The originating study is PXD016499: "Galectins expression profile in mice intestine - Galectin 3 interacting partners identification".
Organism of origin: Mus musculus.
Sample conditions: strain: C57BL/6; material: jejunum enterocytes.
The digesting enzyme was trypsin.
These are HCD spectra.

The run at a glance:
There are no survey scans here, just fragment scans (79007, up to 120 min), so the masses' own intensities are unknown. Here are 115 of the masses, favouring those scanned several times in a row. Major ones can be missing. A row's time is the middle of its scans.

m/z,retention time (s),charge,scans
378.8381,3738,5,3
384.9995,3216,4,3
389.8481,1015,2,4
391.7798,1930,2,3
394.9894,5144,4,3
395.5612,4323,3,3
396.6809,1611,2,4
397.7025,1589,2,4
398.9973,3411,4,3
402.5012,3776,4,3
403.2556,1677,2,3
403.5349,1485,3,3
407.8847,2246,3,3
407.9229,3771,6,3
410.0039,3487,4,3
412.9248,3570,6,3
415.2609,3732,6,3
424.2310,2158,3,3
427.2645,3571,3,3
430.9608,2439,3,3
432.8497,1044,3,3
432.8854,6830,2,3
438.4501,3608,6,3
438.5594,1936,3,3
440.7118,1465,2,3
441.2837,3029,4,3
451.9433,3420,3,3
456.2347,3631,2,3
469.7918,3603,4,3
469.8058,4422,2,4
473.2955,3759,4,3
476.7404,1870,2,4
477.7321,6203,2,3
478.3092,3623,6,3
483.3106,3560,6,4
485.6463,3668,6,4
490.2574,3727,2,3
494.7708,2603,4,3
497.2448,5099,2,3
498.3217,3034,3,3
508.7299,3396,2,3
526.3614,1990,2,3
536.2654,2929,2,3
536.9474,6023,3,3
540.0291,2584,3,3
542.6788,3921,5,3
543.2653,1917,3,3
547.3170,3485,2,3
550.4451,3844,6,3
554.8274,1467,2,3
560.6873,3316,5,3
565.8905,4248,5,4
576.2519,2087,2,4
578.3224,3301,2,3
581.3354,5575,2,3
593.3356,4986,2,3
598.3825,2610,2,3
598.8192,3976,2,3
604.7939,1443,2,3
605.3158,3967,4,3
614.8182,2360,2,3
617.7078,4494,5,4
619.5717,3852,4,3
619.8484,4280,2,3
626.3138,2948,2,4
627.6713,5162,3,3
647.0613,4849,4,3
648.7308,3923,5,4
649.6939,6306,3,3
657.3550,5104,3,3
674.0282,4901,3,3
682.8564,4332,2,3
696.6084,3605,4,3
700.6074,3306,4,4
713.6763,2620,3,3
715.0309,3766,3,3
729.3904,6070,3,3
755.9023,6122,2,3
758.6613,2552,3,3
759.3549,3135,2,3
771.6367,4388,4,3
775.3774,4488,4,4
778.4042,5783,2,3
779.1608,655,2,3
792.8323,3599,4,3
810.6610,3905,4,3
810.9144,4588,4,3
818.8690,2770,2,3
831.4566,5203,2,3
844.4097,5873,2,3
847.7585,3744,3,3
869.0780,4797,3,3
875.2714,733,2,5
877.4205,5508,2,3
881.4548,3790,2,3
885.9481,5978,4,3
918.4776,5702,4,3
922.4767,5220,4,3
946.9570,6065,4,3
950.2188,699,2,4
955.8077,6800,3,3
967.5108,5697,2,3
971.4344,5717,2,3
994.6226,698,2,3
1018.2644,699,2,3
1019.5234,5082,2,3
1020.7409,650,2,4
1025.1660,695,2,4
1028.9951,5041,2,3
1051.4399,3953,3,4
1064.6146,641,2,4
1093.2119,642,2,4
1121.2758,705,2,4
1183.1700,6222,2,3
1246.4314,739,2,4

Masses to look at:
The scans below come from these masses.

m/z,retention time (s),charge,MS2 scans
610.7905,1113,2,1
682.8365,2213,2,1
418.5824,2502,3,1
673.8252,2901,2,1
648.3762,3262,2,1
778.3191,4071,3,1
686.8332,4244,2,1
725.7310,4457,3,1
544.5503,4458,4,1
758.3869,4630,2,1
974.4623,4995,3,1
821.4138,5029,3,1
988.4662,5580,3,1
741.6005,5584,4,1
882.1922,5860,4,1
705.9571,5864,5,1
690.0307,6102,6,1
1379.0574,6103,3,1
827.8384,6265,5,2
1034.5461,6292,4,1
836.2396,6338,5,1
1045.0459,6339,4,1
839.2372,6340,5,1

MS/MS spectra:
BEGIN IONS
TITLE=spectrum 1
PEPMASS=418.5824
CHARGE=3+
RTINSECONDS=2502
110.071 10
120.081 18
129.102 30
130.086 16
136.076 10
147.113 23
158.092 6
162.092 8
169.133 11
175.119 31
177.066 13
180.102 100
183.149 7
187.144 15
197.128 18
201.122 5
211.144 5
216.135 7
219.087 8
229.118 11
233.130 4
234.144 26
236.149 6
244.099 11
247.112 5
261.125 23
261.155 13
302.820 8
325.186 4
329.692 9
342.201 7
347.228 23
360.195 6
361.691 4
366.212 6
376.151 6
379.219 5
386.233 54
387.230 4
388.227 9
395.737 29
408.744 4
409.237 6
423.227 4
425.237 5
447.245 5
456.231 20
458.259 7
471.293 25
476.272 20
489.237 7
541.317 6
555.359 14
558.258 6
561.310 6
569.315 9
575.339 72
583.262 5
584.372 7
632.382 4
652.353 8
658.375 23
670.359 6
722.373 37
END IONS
Fragment matches:
147.113  y1 +K
261.155  y2 +N
471.293  y4 +PL
236.149  y4^2+
584.372  y5 +L
456.231  b4
569.315  b5 +L
670.359  b6 +T
129.102  y1-18
130.086  y1-17
652.353  b6-18
541.317  a5
Leading candidate: RQGNLTLPLNK - 90%

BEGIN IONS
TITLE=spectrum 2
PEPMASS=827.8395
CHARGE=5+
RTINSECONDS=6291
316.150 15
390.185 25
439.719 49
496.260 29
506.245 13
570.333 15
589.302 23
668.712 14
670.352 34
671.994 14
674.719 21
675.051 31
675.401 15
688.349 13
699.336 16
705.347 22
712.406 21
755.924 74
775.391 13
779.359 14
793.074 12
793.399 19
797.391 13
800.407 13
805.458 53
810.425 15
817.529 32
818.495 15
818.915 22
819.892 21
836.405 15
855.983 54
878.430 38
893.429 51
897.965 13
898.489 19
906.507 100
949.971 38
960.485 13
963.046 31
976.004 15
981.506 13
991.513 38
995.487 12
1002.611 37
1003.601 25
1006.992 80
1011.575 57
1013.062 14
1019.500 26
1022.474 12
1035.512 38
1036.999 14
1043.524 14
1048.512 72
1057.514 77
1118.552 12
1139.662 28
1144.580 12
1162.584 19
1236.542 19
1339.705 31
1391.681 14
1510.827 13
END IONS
Fragment matches:
1139.662  y10
570.333  y10^2+
712.406  y13^2+ +GNI
1510.827  y14 +S
755.924  y14^2+
805.458  y15^2+ +V
855.983  y16^2+ +T
906.507  y17^2+ +T
963.046  y18^2+ +L
1011.575  y19^2+ +P
674.719  y19^3+
506.245  b4
779.359  b6 +LC(+57.02)
390.185  b6^2+
878.430  b7 +V
439.719  b7^2+
991.513  b8 +I
496.260  b8^2+
589.302  b9^2+ +W
1391.681  b11 +VD
893.429  b15^2+
949.971  b16^2+ +I
1006.992  b17^2+ +N
1057.514  b18^2+ +T
705.347  b18^3+
1162.584  b20^2+ +PL
775.391  b20^3+
1048.512  b18-18^2+
675.051  y19^3+ 13C
Leading candidate: HRPDLC(+57.02)VIWVDAHADINTPLTTVSGNIHGQPLSFLIK - 99%

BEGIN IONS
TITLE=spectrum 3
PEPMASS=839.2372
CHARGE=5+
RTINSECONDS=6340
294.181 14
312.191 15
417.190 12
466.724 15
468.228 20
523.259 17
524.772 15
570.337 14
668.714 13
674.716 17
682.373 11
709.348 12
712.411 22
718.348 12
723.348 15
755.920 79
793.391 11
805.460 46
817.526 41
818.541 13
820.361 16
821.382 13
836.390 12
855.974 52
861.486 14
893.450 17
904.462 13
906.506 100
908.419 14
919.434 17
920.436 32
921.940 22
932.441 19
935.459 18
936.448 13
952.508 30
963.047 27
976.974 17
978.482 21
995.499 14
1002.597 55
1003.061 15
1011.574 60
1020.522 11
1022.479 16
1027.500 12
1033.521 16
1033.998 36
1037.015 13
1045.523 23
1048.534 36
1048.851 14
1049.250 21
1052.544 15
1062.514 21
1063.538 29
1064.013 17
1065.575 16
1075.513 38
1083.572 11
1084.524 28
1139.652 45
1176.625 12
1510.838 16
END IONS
Fragment matches:
817.526  y7
1002.597  y9 +GQ
1139.652  y10 +H
570.337  y10^2+
712.411  y13^2+ +GNI
1510.838  y14 +S
755.920  y14^2+
805.460  y15^2+ +V
855.974  y16^2+ +T
906.506  y17^2+ +T
963.047  y18^2+ +L
1011.574  y19^2+ +P
674.716  y19^3+
836.390  b6
935.459  b7 +V
468.228  b7^2+
1048.534  b8 +I
524.772  b8^2+
921.940  b15^2+
978.482  b16^2+ +I
1003.061  y19-17^2+
294.181  int. TPL-18
312.191  int. TPL
Leading candidate: (+57.02)-HRPDLC(+57.02)VIWVDAHADINTPLTTVSGNIHGQPLSFLIK - 15%; or H(+57.02)RPDLC(+57.02)VIWVDAHADINTPLTTVSGNIHGQPLSFLIK - 10%; or HRPD(+57.02)LC(+57.02)VIWVDAHADINTPLTTVSGNIHGQPLSFLIK - 10%

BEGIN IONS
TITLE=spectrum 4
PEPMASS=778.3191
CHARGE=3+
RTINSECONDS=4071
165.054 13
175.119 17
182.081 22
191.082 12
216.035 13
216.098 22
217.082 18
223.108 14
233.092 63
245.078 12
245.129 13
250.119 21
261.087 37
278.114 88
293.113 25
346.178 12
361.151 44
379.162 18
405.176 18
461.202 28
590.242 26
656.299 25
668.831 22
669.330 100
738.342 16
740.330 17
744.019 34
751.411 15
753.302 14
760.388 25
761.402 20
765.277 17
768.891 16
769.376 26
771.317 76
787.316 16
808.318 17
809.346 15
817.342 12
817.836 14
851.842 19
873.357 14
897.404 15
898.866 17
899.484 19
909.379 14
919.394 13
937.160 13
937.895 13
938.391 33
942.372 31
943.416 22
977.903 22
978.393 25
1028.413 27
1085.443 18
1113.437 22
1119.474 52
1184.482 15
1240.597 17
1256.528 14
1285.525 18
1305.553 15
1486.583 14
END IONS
Fragment matches:
182.081  y1 +Y
771.317  y6
1119.474  y9 +PNH
1256.528  y10 +H
1486.583  y12 +DD
817.342  y13^2+ +F
898.866  y14^2+ +Y
942.372  y15^2+ +S
977.903  y16^2+ +A
1028.413  y17^2+ +T
1085.443  y18^2+ +N
278.114  b2 +YN
379.162  b3 +T
293.113  y2-18
753.302  y6-18
808.318  y13-18^2+
261.087  b2-17
361.151  b3-18
250.119  a2
346.178  int. PFT
461.202  int. PFTD
590.242  int. PFTDE
817.836  y13^2+ 13C
Leading candidate: YNTASYFDDHPNHPFTDEY - 99%

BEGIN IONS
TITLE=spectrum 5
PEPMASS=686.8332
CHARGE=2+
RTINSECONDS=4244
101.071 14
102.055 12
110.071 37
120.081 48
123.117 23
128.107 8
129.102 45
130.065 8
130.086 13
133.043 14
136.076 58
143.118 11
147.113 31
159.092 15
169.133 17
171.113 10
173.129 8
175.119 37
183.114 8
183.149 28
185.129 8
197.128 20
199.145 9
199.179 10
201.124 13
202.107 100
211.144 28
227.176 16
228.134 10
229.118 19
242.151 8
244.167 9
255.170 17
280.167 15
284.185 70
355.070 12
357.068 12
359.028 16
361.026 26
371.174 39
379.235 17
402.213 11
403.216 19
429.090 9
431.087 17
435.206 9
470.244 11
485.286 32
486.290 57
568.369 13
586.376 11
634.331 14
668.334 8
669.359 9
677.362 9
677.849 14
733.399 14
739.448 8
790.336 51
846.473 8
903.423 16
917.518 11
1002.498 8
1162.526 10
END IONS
Fragment matches:
147.113  y1 +K
435.206  y3 +C(+57.02)Q
790.336  y6 +PEE
903.423  y7 +L
1002.498  y8 +V
1162.526  y9 +C(+57.02)
211.144  b2 +(+26.02)-IA
371.174  b3 +C(+57.02)
470.244  b4 +V
129.102  y1-18
130.086  y1-17
183.149  a2
101.071  Q immonium
102.055  E immonium
133.043  C(cam) immonium
Leading candidate: (+26.02)-IAC(+57.02)VLPEEC(+57.02)QK - 85%

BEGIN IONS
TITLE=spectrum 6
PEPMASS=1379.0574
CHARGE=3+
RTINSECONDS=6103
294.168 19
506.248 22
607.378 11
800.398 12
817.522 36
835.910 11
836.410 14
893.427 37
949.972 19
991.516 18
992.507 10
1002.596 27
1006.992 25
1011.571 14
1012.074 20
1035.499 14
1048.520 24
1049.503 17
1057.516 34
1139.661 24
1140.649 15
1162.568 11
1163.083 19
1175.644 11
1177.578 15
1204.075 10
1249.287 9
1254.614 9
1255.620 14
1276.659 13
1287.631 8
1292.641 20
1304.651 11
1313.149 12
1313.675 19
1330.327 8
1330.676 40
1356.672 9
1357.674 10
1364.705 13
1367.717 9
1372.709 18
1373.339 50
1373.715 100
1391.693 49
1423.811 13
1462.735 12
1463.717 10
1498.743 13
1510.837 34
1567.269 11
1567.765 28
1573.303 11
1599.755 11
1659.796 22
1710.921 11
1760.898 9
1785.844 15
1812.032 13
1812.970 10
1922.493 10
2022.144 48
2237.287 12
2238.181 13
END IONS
Same neutral mass as scan 2, at another charge, but 3 min earlier. Shared peaks include scan 2's b15^2+, b16^2+, b17^2+, b18^2+, b20^2+, y10, y14 and y19^2+.
Fragment matches:
607.378  y5
817.522  y7 +PL
1002.596  y9 +GQ
1139.661  y10 +H
1423.811  y13 +GNI
1510.837  y14 +S
1710.921  y16 +TV
1812.032  y17 +T
2022.144  y19 +PL
1011.571  y19^2+
1175.644  y22^2+ +INT
294.168  b2 +HR
506.248  b4 +PD
991.516  b8
1177.578  b9 +W
1276.659  b10 +V
1391.693  b11 +D
1462.735  b12 +A
1599.755  b13 +H
800.398  b13^2+
835.910  b14^2+ +A
1785.844  b15 +D
893.427  b15^2+
949.972  b16^2+ +I
1006.992  b17^2+ +N
1057.516  b18^2+ +T
1162.568  b20^2+ +PL
1313.149  b23^2+ +TTV
1356.672  b24^2+ +S
1498.743  b27^2+ +GNI
1567.269  b28^2+ +H
1659.796  b30^2+ +GQ
1048.520  b18-18^2+
1254.614  b22-18^2+
1304.651  b23-17^2+
836.410  b14^2+ 13C
1012.074  y19^2+ 13C
1567.765  b28^2+ 13C
Leading candidate: HRPDLC(+57.02)VIWVDAHADINTPLTTVSGNIHGQPLSFLIK - 99%

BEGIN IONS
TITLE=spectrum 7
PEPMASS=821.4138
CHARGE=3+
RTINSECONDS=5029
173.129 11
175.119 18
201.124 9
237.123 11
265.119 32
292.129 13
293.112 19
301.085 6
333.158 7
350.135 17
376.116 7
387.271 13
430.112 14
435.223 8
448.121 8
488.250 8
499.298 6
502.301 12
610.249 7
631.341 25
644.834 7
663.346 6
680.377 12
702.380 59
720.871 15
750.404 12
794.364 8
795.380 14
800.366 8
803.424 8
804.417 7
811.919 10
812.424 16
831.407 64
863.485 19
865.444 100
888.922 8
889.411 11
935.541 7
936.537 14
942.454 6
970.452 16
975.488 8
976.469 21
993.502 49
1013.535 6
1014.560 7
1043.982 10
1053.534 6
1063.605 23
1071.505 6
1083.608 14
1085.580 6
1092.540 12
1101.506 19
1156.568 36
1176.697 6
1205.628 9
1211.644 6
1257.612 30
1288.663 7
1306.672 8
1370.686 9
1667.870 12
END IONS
Fragment matches:
175.119  y1 +R
387.271  y3 +VI
502.301  y4 +D
631.341  y5 +E
702.380  y6 +A
865.444  y7 +Y
993.502  y8 +Q
1156.568  y9 +Y
1257.612  y10 +T
1370.686  y11 +L
1667.870  y14 +PSI
1085.580  y19^2+
293.112  b2 +YE
350.135  b3 +G
610.249  b5 +LM(+15.99)
795.380  b7 +GK
1092.540  b10 +PSI
1205.628  b11 +L
1306.672  b12 +T
975.488  y8-18
976.469  y8-17
488.250  y8-18^2+
1288.663  b12-18
644.834  b12-18^2+
265.119  a2
173.129  int. SI-28
201.124  int. SI
292.129  int. YQ
333.158  int. M(+15.99)GK
Leading candidate: YEGLM(+15.99)GKPSILTYQYAEDVIR - 99%

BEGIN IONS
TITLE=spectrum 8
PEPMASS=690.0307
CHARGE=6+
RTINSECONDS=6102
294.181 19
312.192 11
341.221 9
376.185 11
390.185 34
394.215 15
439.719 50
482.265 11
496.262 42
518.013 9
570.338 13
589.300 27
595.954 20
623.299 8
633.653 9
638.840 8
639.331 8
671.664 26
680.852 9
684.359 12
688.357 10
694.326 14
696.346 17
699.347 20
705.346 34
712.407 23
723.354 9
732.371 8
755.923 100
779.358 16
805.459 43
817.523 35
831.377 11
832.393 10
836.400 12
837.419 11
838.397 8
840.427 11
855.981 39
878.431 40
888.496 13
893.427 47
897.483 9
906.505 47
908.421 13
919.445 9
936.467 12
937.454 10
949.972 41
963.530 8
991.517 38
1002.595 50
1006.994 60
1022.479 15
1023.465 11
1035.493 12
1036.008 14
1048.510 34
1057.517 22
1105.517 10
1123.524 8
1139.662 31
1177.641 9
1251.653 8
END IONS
Same neutral mass as scan 6, in a different charge state and at about the same time. The peaks in common include scan 6's b8, b15^2+, b16^2+, b17^2+, b18^2+, y7, y9 and y10.
Fragment matches:
817.523  y7
1002.595  y9 +GQ
1139.662  y10 +H
570.338  y10^2+
712.407  y13^2+ +GNI
755.923  y14^2+ +S
805.459  y15^2+ +V
855.981  y16^2+ +T
906.505  y17^2+ +T
779.358  b6
390.185  b6^2+
878.431  b7 +V
439.719  b7^2+
991.517  b8 +I
496.262  b8^2+
589.300  b9^2+ +W
638.840  b10^2+ +V
696.346  b11^2+ +D
893.427  b15^2+
595.954  b15^3+
949.972  b16^2+ +I
633.653  b16^3+
1006.994  b17^2+ +N
671.664  b17^3+
1057.517  b18^2+ +T
705.346  b18^3+
723.354  b12-17^2+
1048.510  b18-18^2+
294.181  int. TPL-18
312.192  int. TPL
Leading candidate: HRPDLC(+57.02)VIWVDAHADINTPLTTVSGNIHGQPLSFLIK - 99%

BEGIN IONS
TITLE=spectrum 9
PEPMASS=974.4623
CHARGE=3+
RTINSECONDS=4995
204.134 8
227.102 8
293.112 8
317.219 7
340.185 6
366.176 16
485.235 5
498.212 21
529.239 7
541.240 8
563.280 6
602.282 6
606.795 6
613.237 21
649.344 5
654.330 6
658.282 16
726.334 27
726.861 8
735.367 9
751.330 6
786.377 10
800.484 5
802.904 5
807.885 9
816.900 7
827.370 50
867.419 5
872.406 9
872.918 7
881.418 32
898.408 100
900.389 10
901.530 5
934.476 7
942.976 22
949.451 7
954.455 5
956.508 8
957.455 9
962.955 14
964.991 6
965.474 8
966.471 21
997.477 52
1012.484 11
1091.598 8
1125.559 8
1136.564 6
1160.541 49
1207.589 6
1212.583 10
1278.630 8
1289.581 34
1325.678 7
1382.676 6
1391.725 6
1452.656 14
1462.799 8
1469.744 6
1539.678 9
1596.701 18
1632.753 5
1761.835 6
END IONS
Fragment matches:
498.212  y3 +YC(+57.02)R
613.237  y4 +D
827.370  y6 +TL
898.408  y7 +A
997.477  y8 +V
1160.541  y9 +Y
1289.581  y10 +E
1452.656  y11 +Y
1539.678  y12 +S
1596.701  y13 +G
366.176  b3 +LDH
529.239  b4 +Y
658.282  b5 +E
786.377  b6 +K
1012.484  b8 +PE
1125.559  b9 +L
563.280  b9^2+
1212.583  b10 +S
606.795  b10^2+
1325.678  b11 +L
1469.744  b13 +GS
735.367  b13^2+
816.900  b14^2+ +Y
1761.835  b15 +E
881.418  b15^2+
962.955  b16^2+ +Y
654.330  b11-18^2+
726.861  b13-17^2+
807.885  b14-18^2+
872.406  b15-18^2+
227.102  int. PE
293.112  int. YE
340.185  int. PEL
Leading candidate: LDHYEKPELSLGSYEYVATLDYC(+57.02)R - 99%

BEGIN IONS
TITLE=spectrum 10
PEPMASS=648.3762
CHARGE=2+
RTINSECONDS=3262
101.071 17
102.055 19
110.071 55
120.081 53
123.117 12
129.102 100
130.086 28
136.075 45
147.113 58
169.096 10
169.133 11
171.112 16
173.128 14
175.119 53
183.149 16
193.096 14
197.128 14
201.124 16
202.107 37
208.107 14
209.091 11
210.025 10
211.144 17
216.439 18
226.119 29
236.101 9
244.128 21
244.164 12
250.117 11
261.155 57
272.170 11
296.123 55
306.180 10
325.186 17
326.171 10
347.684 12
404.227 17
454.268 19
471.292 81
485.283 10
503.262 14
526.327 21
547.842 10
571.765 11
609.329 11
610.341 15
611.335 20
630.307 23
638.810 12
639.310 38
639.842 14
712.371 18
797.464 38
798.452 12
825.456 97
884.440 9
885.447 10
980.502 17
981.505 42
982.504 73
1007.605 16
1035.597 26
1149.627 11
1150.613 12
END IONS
Against scan 1, the neutral mass is about 42.01 Da heavier. Shared peaks include that scan's y1, y2 and y4. Moved by the same mass: scan 1's b6 to 712.371.
Fragment matches:
147.113  y1 +K
261.155  y2 +N
471.292  y4 +PL
485.283  y9^2+
712.371  b6
825.456  b7 +L
1035.597  b9 +PL
1149.627  b10 +N
129.102  y1-18
130.086  y1-17
244.128  y2-17
454.268  y4-17
347.684  b6-18^2+
404.227  b7-18^2+
797.464  a7
325.186  int. PLN
101.071  Q immonium
Leading candidate: (+42.01)-RQGNLTLPLNK - 60%

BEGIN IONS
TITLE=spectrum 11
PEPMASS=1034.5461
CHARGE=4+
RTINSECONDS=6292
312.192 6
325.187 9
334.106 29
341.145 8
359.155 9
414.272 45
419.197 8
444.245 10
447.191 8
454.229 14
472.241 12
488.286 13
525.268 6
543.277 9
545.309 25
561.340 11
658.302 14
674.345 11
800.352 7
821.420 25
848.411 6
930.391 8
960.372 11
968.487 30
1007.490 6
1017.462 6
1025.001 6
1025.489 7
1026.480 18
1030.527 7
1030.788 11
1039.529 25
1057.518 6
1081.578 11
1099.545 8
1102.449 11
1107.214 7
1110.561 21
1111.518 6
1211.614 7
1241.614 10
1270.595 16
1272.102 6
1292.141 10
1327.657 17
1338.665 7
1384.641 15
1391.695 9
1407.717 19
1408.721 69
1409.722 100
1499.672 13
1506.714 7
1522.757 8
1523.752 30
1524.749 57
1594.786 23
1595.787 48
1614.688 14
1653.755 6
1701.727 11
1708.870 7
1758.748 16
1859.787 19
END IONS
Fragment matches:
1391.695  b11
1057.518  b18^2+
1595.787  b29^2+
Leading candidate: HRPDLC(+57.02)VIWVDAHADINTPLTTVSGNIHGQPLSFLIK - 60%
Further peaks fit a co-eluting peptide: AAESLADPTEYENLFPGLK, 2+, precursor 1033.01. Ions: b4 359.155, y4 414.272, b5 472.241, b6 543.277, y5 561.340, b7 658.302, y12 1407.717

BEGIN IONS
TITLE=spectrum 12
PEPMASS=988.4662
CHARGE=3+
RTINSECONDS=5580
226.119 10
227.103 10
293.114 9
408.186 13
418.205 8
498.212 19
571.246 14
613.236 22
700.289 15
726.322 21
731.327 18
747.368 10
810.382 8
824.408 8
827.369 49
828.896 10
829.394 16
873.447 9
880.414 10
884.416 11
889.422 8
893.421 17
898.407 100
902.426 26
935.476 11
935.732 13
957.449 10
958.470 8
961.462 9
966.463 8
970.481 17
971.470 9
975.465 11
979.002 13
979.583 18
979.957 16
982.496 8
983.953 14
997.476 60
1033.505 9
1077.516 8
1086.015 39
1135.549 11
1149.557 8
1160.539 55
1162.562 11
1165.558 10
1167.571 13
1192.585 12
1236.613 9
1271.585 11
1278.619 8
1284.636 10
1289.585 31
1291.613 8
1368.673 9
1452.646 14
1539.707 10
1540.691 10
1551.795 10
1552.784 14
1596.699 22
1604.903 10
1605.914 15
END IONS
Against scan 9, this peptide measures about 42.01 Da heavier. The peaks in common include that scan's y4, y6, y7, y8, y9, y10, y11 and y13. Moved by the same mass, divided by the ion's charge: scan 9's b3 to 408.186, b4 to 571.246, b5 to 700.289, b9 to 1167.571, b15^2+ to 902.426.
Fragment matches:
498.212  y3 +YC(+57.02)R
613.236  y4 +D
726.322  y5 +L
827.369  y6 +T
898.407  y7 +A
997.476  y8 +V
1160.539  y9 +Y
1289.585  y10 +E
1452.646  y11 +Y
1596.699  y13 +GS
1278.619  y21^2+
408.186  b3 +(+42.01)-LDH
571.246  b4 +Y
700.289  b5 +E
1167.571  b9
902.426  b15^2+
983.953  b16^2+ +Y
1033.505  b17^2+ +V
1271.585  y10-18
810.382  b6-18
1149.557  b9-18
747.368  b13-18^2+
828.896  b14-18^2+
829.394  b14-17^2+
893.421  b15-18^2+
227.103  int. PE
293.114  int. YE
Leading candidate: (+42.01)-LDHYEKPELSLGSYEYVATLDYC(+57.02)R - 80%

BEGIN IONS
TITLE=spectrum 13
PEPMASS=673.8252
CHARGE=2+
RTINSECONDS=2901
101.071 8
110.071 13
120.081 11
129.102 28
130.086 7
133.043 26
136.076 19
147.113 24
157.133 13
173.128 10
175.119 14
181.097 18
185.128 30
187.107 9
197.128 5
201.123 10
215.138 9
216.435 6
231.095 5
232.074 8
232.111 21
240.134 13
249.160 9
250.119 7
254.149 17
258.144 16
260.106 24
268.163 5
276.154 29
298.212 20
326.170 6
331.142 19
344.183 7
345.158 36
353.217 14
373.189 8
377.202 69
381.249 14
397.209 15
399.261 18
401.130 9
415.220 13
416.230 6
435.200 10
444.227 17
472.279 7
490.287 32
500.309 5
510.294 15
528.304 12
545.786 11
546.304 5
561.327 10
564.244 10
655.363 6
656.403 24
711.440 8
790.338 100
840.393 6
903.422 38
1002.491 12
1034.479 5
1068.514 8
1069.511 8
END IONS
Against scan 5, this peptide measures about 26.02 Da lighter. Recurring here: scan 5's y1, y3, y6, y7 and y8. Moved by the same mass: scan 5's b2 to 185.128, b3 to 345.158, b4 to 444.227.
Fragment matches:
147.113  y1 +K
435.200  y3 +C(+57.02)Q
564.244  y4 +E
790.338  y6 +PE
903.422  y7 +L
1002.491  y8 +V
185.128  b2 +IA
345.158  b3 +C(+57.02)
444.227  b4 +V
129.102  y1-18
130.086  y1-17
258.144  y2-17
157.133  a2
416.230  a4
331.142  int. AC(+57.02)V
373.189  int. C(+57.02)VL
101.071  Q immonium
133.043  C(cam) immonium
Leading candidate: IAC(+57.02)VLPEEC(+57.02)QK - 99%

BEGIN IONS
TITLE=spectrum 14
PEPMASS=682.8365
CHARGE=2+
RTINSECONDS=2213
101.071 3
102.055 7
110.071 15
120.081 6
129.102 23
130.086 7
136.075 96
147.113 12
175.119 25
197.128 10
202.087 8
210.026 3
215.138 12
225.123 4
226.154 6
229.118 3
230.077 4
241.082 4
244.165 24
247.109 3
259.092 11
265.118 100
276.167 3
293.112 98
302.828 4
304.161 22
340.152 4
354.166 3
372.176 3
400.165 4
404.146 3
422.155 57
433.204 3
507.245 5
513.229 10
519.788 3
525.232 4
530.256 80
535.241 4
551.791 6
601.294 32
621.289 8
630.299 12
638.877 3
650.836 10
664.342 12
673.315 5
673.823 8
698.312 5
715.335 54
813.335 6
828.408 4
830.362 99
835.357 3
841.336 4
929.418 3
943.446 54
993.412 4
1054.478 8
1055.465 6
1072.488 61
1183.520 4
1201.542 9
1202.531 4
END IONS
Fragment matches:
147.113  y1 +K
244.165  y2 +P
551.791  y9^2+
400.165  b3 +FDH
993.412  b8
129.102  y1-18
130.086  y1-17
226.154  y2-18
519.788  y9-64^2+
929.418  b8-64
1201.542  b10-17
650.836  parent-64^2+
102.055  E immonium
110.071  H immonium
120.081  F immonium
Leading candidate: FDHEM(+15.99)FGLKPK - 90%

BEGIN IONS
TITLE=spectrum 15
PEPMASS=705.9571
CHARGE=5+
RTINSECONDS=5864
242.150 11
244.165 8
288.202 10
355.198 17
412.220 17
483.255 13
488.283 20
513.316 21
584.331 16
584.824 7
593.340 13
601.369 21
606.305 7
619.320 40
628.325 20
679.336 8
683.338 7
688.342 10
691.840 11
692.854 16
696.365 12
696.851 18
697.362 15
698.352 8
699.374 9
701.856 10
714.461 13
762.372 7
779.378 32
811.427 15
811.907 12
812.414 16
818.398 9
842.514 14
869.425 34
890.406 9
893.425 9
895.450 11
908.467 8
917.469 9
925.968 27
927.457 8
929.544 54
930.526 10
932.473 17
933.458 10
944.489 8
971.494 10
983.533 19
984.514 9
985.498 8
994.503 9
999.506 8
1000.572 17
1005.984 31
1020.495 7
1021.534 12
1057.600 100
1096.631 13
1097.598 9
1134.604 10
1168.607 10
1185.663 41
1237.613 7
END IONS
Fragment matches:
679.336  y5
893.425  y7 +DV
1021.534  y8 +K
1134.604  y9 +I
811.907  y13^2+
869.425  y14^2+ +D
925.968  y15^2+ +L
1005.984  y16^2+ +C(+57.02)
985.498  y25^3+
628.325  b12^2+
701.856  b13^2+ +F
917.469  y15-17^2+
1237.613  b12-18
619.320  b12-18^2+
692.854  b13-18^2+
812.414  y13^2+ 13C
Leading candidate: THPVHPELVSGTFLC(+57.02)LDC(+57.02)QTVIKDVEQQFK - 90%

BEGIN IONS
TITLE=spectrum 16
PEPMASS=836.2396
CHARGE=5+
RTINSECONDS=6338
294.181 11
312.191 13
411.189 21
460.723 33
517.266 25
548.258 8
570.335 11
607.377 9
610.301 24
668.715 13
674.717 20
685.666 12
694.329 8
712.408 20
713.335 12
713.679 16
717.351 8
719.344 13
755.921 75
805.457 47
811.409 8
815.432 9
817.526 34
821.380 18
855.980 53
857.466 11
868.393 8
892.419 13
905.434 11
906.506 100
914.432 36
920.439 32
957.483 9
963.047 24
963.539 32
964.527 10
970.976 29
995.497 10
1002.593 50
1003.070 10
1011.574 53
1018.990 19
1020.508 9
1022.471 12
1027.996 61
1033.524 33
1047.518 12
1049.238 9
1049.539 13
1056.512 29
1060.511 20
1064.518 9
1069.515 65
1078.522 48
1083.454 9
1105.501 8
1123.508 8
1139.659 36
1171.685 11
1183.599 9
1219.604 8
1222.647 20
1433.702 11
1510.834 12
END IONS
Against scan 2, this peptide measures about 42.00 Da heavier. Recurring here: scan 2's y14, y14^2+, y15^2+, y16^2+, y17^2+, y18^2+, y19^2+ and y19^3+. Moved by the same mass, divided by the ion's charge: scan 2's b4 to 548.258, b6^2+ to 411.189, b7 to 920.439, b7^2+ to 460.723, b8 to 1033.524.
Fragment matches:
607.377  y5
817.526  y7 +PL
1002.593  y9 +GQ
1139.659  y10 +H
570.335  y10^2+
712.408  y13^2+ +GNI
1510.834  y14 +S
755.921  y14^2+
805.457  y15^2+ +V
855.980  y16^2+ +T
906.506  y17^2+ +T
963.047  y18^2+ +L
1011.574  y19^2+ +P
674.717  y19^3+
548.258  b4
821.380  b6 +LC(+57.02)
411.189  b6^2+
920.439  b7 +V
460.723  b7^2+
1033.524  b8 +I
517.266  b8^2+
1219.604  b9 +W
610.301  b9^2+
1433.702  b11 +VD
717.351  b11^2+
914.432  b15^2+
970.976  b16^2+ +I
1027.996  b17^2+ +N
685.666  b17^3+
1078.522  b18^2+ +T
719.344  b18^3+
1183.599  b20^2+ +PL
905.434  b15-18^2+
1018.990  b17-18^2+
1069.515  b18-18^2+
294.181  int. TPL-18
312.191  int. TPL
Leading candidate: (+42.01)-HRPDLC(+57.02)VIWVDAHADINTPLTTVSGNIHGQPLSFLIK - 70%

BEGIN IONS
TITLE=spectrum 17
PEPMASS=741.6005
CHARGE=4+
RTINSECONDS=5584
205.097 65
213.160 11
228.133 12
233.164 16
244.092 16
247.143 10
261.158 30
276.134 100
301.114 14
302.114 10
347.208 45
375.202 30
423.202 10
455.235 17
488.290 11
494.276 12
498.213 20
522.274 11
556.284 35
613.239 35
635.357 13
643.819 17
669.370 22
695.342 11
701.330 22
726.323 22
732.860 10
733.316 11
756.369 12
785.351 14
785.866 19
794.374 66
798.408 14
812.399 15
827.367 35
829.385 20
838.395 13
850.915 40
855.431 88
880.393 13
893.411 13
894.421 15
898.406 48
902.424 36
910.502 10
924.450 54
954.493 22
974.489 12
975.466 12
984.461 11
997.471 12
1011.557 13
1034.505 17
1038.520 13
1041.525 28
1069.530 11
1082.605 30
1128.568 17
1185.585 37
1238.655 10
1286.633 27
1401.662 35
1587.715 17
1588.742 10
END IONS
Fragment matches: -
Leading candidate: not identified

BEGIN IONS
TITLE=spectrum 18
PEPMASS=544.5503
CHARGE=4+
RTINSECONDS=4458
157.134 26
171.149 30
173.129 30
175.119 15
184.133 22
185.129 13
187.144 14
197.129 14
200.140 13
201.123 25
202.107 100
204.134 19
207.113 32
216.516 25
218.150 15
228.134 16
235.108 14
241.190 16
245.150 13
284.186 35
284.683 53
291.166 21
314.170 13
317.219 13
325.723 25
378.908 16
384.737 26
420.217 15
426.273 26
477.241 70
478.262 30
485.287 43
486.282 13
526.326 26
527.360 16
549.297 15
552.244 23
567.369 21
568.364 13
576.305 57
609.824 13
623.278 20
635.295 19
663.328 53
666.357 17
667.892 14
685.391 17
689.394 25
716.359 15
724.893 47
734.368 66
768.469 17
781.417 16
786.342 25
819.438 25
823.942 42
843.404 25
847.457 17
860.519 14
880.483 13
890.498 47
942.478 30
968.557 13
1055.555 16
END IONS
Fragment matches:
204.134  y2 +GK
317.219  y3 +L
609.824  y11^2+
823.942  y15^2+
880.483  y16^2+ +L
201.123  b2 +LS
173.129  a2
Leading candidate: LSNTLSLDIHENHSLALLGK - 90%
Further peaks fit a co-eluting peptide: YAPSGFYIASGDISGK, 3+, precursor 544.93. Ions: b2 235.108, y3 291.166, b6 623.278, y7 663.328, y8 734.368, b7 786.342

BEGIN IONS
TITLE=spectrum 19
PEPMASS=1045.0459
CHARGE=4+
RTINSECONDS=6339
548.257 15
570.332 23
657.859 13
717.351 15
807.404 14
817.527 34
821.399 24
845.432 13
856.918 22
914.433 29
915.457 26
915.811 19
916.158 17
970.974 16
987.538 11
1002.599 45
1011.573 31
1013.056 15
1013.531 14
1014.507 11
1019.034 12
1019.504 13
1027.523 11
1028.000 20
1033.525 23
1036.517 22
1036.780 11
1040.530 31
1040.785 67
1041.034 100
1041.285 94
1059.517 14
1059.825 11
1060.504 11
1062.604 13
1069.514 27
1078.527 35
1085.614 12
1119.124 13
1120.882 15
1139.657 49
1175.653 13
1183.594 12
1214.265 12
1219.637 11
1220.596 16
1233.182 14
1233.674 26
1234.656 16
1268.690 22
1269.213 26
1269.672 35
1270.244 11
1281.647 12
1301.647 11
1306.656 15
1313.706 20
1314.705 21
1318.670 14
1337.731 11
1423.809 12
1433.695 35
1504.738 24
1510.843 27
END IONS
Fragment matches: -
Leading candidate: unknown

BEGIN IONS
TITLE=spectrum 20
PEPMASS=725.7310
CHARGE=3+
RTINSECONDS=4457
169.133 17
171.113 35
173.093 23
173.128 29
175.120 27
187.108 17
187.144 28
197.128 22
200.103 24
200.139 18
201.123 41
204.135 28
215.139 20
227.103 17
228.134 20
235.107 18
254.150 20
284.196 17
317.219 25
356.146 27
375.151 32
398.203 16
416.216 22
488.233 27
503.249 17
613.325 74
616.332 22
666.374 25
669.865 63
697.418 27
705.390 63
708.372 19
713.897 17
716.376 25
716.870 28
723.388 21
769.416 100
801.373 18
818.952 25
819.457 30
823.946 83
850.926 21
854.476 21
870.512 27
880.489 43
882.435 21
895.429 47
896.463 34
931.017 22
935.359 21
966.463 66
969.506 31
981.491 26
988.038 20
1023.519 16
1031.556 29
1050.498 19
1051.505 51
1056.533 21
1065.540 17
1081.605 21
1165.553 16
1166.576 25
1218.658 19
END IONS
The same neutral mass as scan 18, at another charge and at about the same time. Shared peaks include that scan's b2, y2, y3, y15^2+ and y16^2+.
Fragment matches:
204.135  y2 +GK
317.219  y3 +L
1081.605  y10
1218.658  y11 +H
666.374  y12^2+ +I
823.946  y15^2+ +SLD
880.489  y16^2+ +L
931.017  y17^2+ +T
988.038  y18^2+ +N
1031.556  y19^2+ +S
201.123  b2 +LS
416.216  b4 +NT
616.332  b6 +LS
187.108  y2-17
398.203  b4-18
173.128  a2
284.196  int. LLG
Leading candidate: LSNTLSLDIHENHSLALLGK - 99%

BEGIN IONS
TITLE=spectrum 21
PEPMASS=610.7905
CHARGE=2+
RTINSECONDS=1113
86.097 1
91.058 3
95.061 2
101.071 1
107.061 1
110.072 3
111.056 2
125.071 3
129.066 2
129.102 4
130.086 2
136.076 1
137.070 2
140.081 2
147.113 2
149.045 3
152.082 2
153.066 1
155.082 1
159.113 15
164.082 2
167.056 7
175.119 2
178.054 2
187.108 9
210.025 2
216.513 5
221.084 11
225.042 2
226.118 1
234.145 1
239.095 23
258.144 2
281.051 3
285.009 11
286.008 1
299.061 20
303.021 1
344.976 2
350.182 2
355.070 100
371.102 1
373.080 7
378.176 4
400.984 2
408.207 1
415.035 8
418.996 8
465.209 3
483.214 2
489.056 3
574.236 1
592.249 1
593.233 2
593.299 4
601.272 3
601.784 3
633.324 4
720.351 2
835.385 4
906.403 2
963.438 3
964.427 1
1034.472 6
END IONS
Fragment matches:
147.113  y1 +K
234.145  y2 +S
408.207  y4 +SS
633.324  y6 +PQ
720.351  y7 +S
835.385  y8 +D
963.438  y10 +GA
1034.472  y11 +A
187.108  b2 +SV
258.144  b3 +A
129.102  y1-18
130.086  y1-17
159.113  a2
601.784  parent-18^2+
101.071  Q immonium
Leading candidate: SVAGADSPQSSSK - 99%

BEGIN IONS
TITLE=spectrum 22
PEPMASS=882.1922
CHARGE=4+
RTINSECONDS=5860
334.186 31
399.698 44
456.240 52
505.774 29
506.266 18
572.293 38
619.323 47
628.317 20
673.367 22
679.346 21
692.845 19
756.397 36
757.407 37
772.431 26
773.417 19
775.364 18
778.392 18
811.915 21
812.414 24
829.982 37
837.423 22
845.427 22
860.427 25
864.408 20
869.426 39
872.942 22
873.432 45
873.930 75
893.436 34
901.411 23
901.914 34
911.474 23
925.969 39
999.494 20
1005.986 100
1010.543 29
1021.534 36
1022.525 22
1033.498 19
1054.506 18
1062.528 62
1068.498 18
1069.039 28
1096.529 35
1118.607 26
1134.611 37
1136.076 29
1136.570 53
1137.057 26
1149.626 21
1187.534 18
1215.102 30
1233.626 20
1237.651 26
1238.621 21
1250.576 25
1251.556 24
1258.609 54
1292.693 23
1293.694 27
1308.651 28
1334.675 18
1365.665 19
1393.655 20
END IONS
Same neutral mass as scan 15, in a different charge state and at about the same time. Recurring here: that scan's y5, y7, y8, y9, y13^2+, y14^2+, y15^2+ and y16^2+.
Fragment matches:
679.346  y5
893.436  y7 +DV
1021.534  y8 +K
1134.611  y9 +I
811.915  y13^2+
869.426  y14^2+ +D
925.969  y15^2+ +L
1005.986  y16^2+ +C(+57.02)
1062.528  y17^2+ +L
1215.102  y20^2+ +GTF
1258.609  y21^2+ +S
572.293  b5
399.698  b7^2+ +PE
911.474  b8 +L
456.240  b8^2+
1010.543  b9 +V
505.774  b9^2+
1096.529  b19^2+
860.427  y14-18^2+
619.323  b12-18^2+
1308.651  b23-17^2+
1365.665  b24-18^2+
334.186  int. HPV
673.367  int. PVHPEL
812.414  y13^2+ 13C
Leading candidate: THPVHPELVSGTFLC(+57.02)LDC(+57.02)QTVIKDVEQQFK - 99%

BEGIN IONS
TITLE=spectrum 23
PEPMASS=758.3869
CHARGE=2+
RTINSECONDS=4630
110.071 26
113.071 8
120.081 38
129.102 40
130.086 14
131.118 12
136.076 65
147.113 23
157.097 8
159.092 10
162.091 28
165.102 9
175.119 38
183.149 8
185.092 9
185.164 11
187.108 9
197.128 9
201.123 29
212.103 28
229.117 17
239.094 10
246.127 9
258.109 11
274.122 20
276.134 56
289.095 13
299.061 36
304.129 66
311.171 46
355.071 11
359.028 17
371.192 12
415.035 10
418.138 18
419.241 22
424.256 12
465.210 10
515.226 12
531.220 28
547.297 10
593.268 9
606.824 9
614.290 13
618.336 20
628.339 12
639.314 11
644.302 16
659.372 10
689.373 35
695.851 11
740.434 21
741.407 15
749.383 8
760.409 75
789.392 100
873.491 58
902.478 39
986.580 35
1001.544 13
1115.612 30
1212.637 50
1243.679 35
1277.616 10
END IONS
Fragment matches:
147.113  y1 +K
465.210  y4 +C(+57.02)TG
593.268  y5 +Q
789.392  y7 +PV
902.478  y8 +L
1001.544  y9 +V
1212.637  y11 +PN
606.824  y11^2+
304.129  b2 +(+26.02)-YN
515.226  b4 +PN
614.290  b5 +V
129.102  y1-18
130.086  y1-17
187.108  y2-17
162.091  a1
276.134  a2
749.383  parent-18^2+
311.171  int. PNV
424.256  int. PNVL
136.076  Y immonium
Leading candidate: (+26.02)-YNPNVLPVQC(+57.02)TGK - 90%

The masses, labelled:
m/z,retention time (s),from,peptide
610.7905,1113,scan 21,SVAGADSPQSSSK
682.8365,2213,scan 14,FDHEM(+15.99)FGLKPK
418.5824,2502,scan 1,RQGNLTLPLNK
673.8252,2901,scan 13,IAC(+57.02)VLPEEC(+57.02)QK
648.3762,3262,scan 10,(+42.01)-RQGNLTLPLNK (uncertain)
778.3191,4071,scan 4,YNTASYFDDHPNHPFTDEY
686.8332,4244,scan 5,(+26.02)-IAC(+57.02)VLPEEC(+57.02)QK
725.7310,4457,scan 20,LSNTLSLDIHENHSLALLGK
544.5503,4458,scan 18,LSNTLSLDIHENHSLALLGK
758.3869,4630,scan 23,(+26.02)-YNPNVLPVQC(+57.02)TGK
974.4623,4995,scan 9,LDHYEKPELSLGSYEYVATLDYC(+57.02)R
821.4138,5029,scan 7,YEGLM(+15.99)GKPSILTYQYAEDVIR
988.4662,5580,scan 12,(+42.01)-LDHYEKPELSLGSYEYVATLDYC(+57.02)R (uncertain)
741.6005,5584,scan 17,unknown
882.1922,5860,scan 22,THPVHPELVSGTFLC(+57.02)LDC(+57.02)QTVIKDVEQQFK
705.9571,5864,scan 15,THPVHPELVSGTFLC(+57.02)LDC(+57.02)QTVIKDVEQQFK
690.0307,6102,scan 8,HRPDLC(+57.02)VIWVDAHADINTPLTTVSGNIHGQPLSFLIK
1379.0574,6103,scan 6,HRPDLC(+57.02)VIWVDAHADINTPLTTVSGNIHGQPLSFLIK
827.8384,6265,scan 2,HRPDLC(+57.02)VIWVDAHADINTPLTTVSGNIHGQPLSFLIK
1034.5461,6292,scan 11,HRPDLC(+57.02)VIWVDAHADINTPLTTVSGNIHGQPLSFLIK (uncertain)
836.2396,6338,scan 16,(+42.01)-HRPDLC(+57.02)VIWVDAHADINTPLTTVSGNIHGQPLSFLIK (uncertain)
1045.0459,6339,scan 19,unknown
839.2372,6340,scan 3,(+57.02)-HRPDLC(+57.02)VIWVDAHADINTPLTTVSGNIHGQPLSFLIK (only a guess)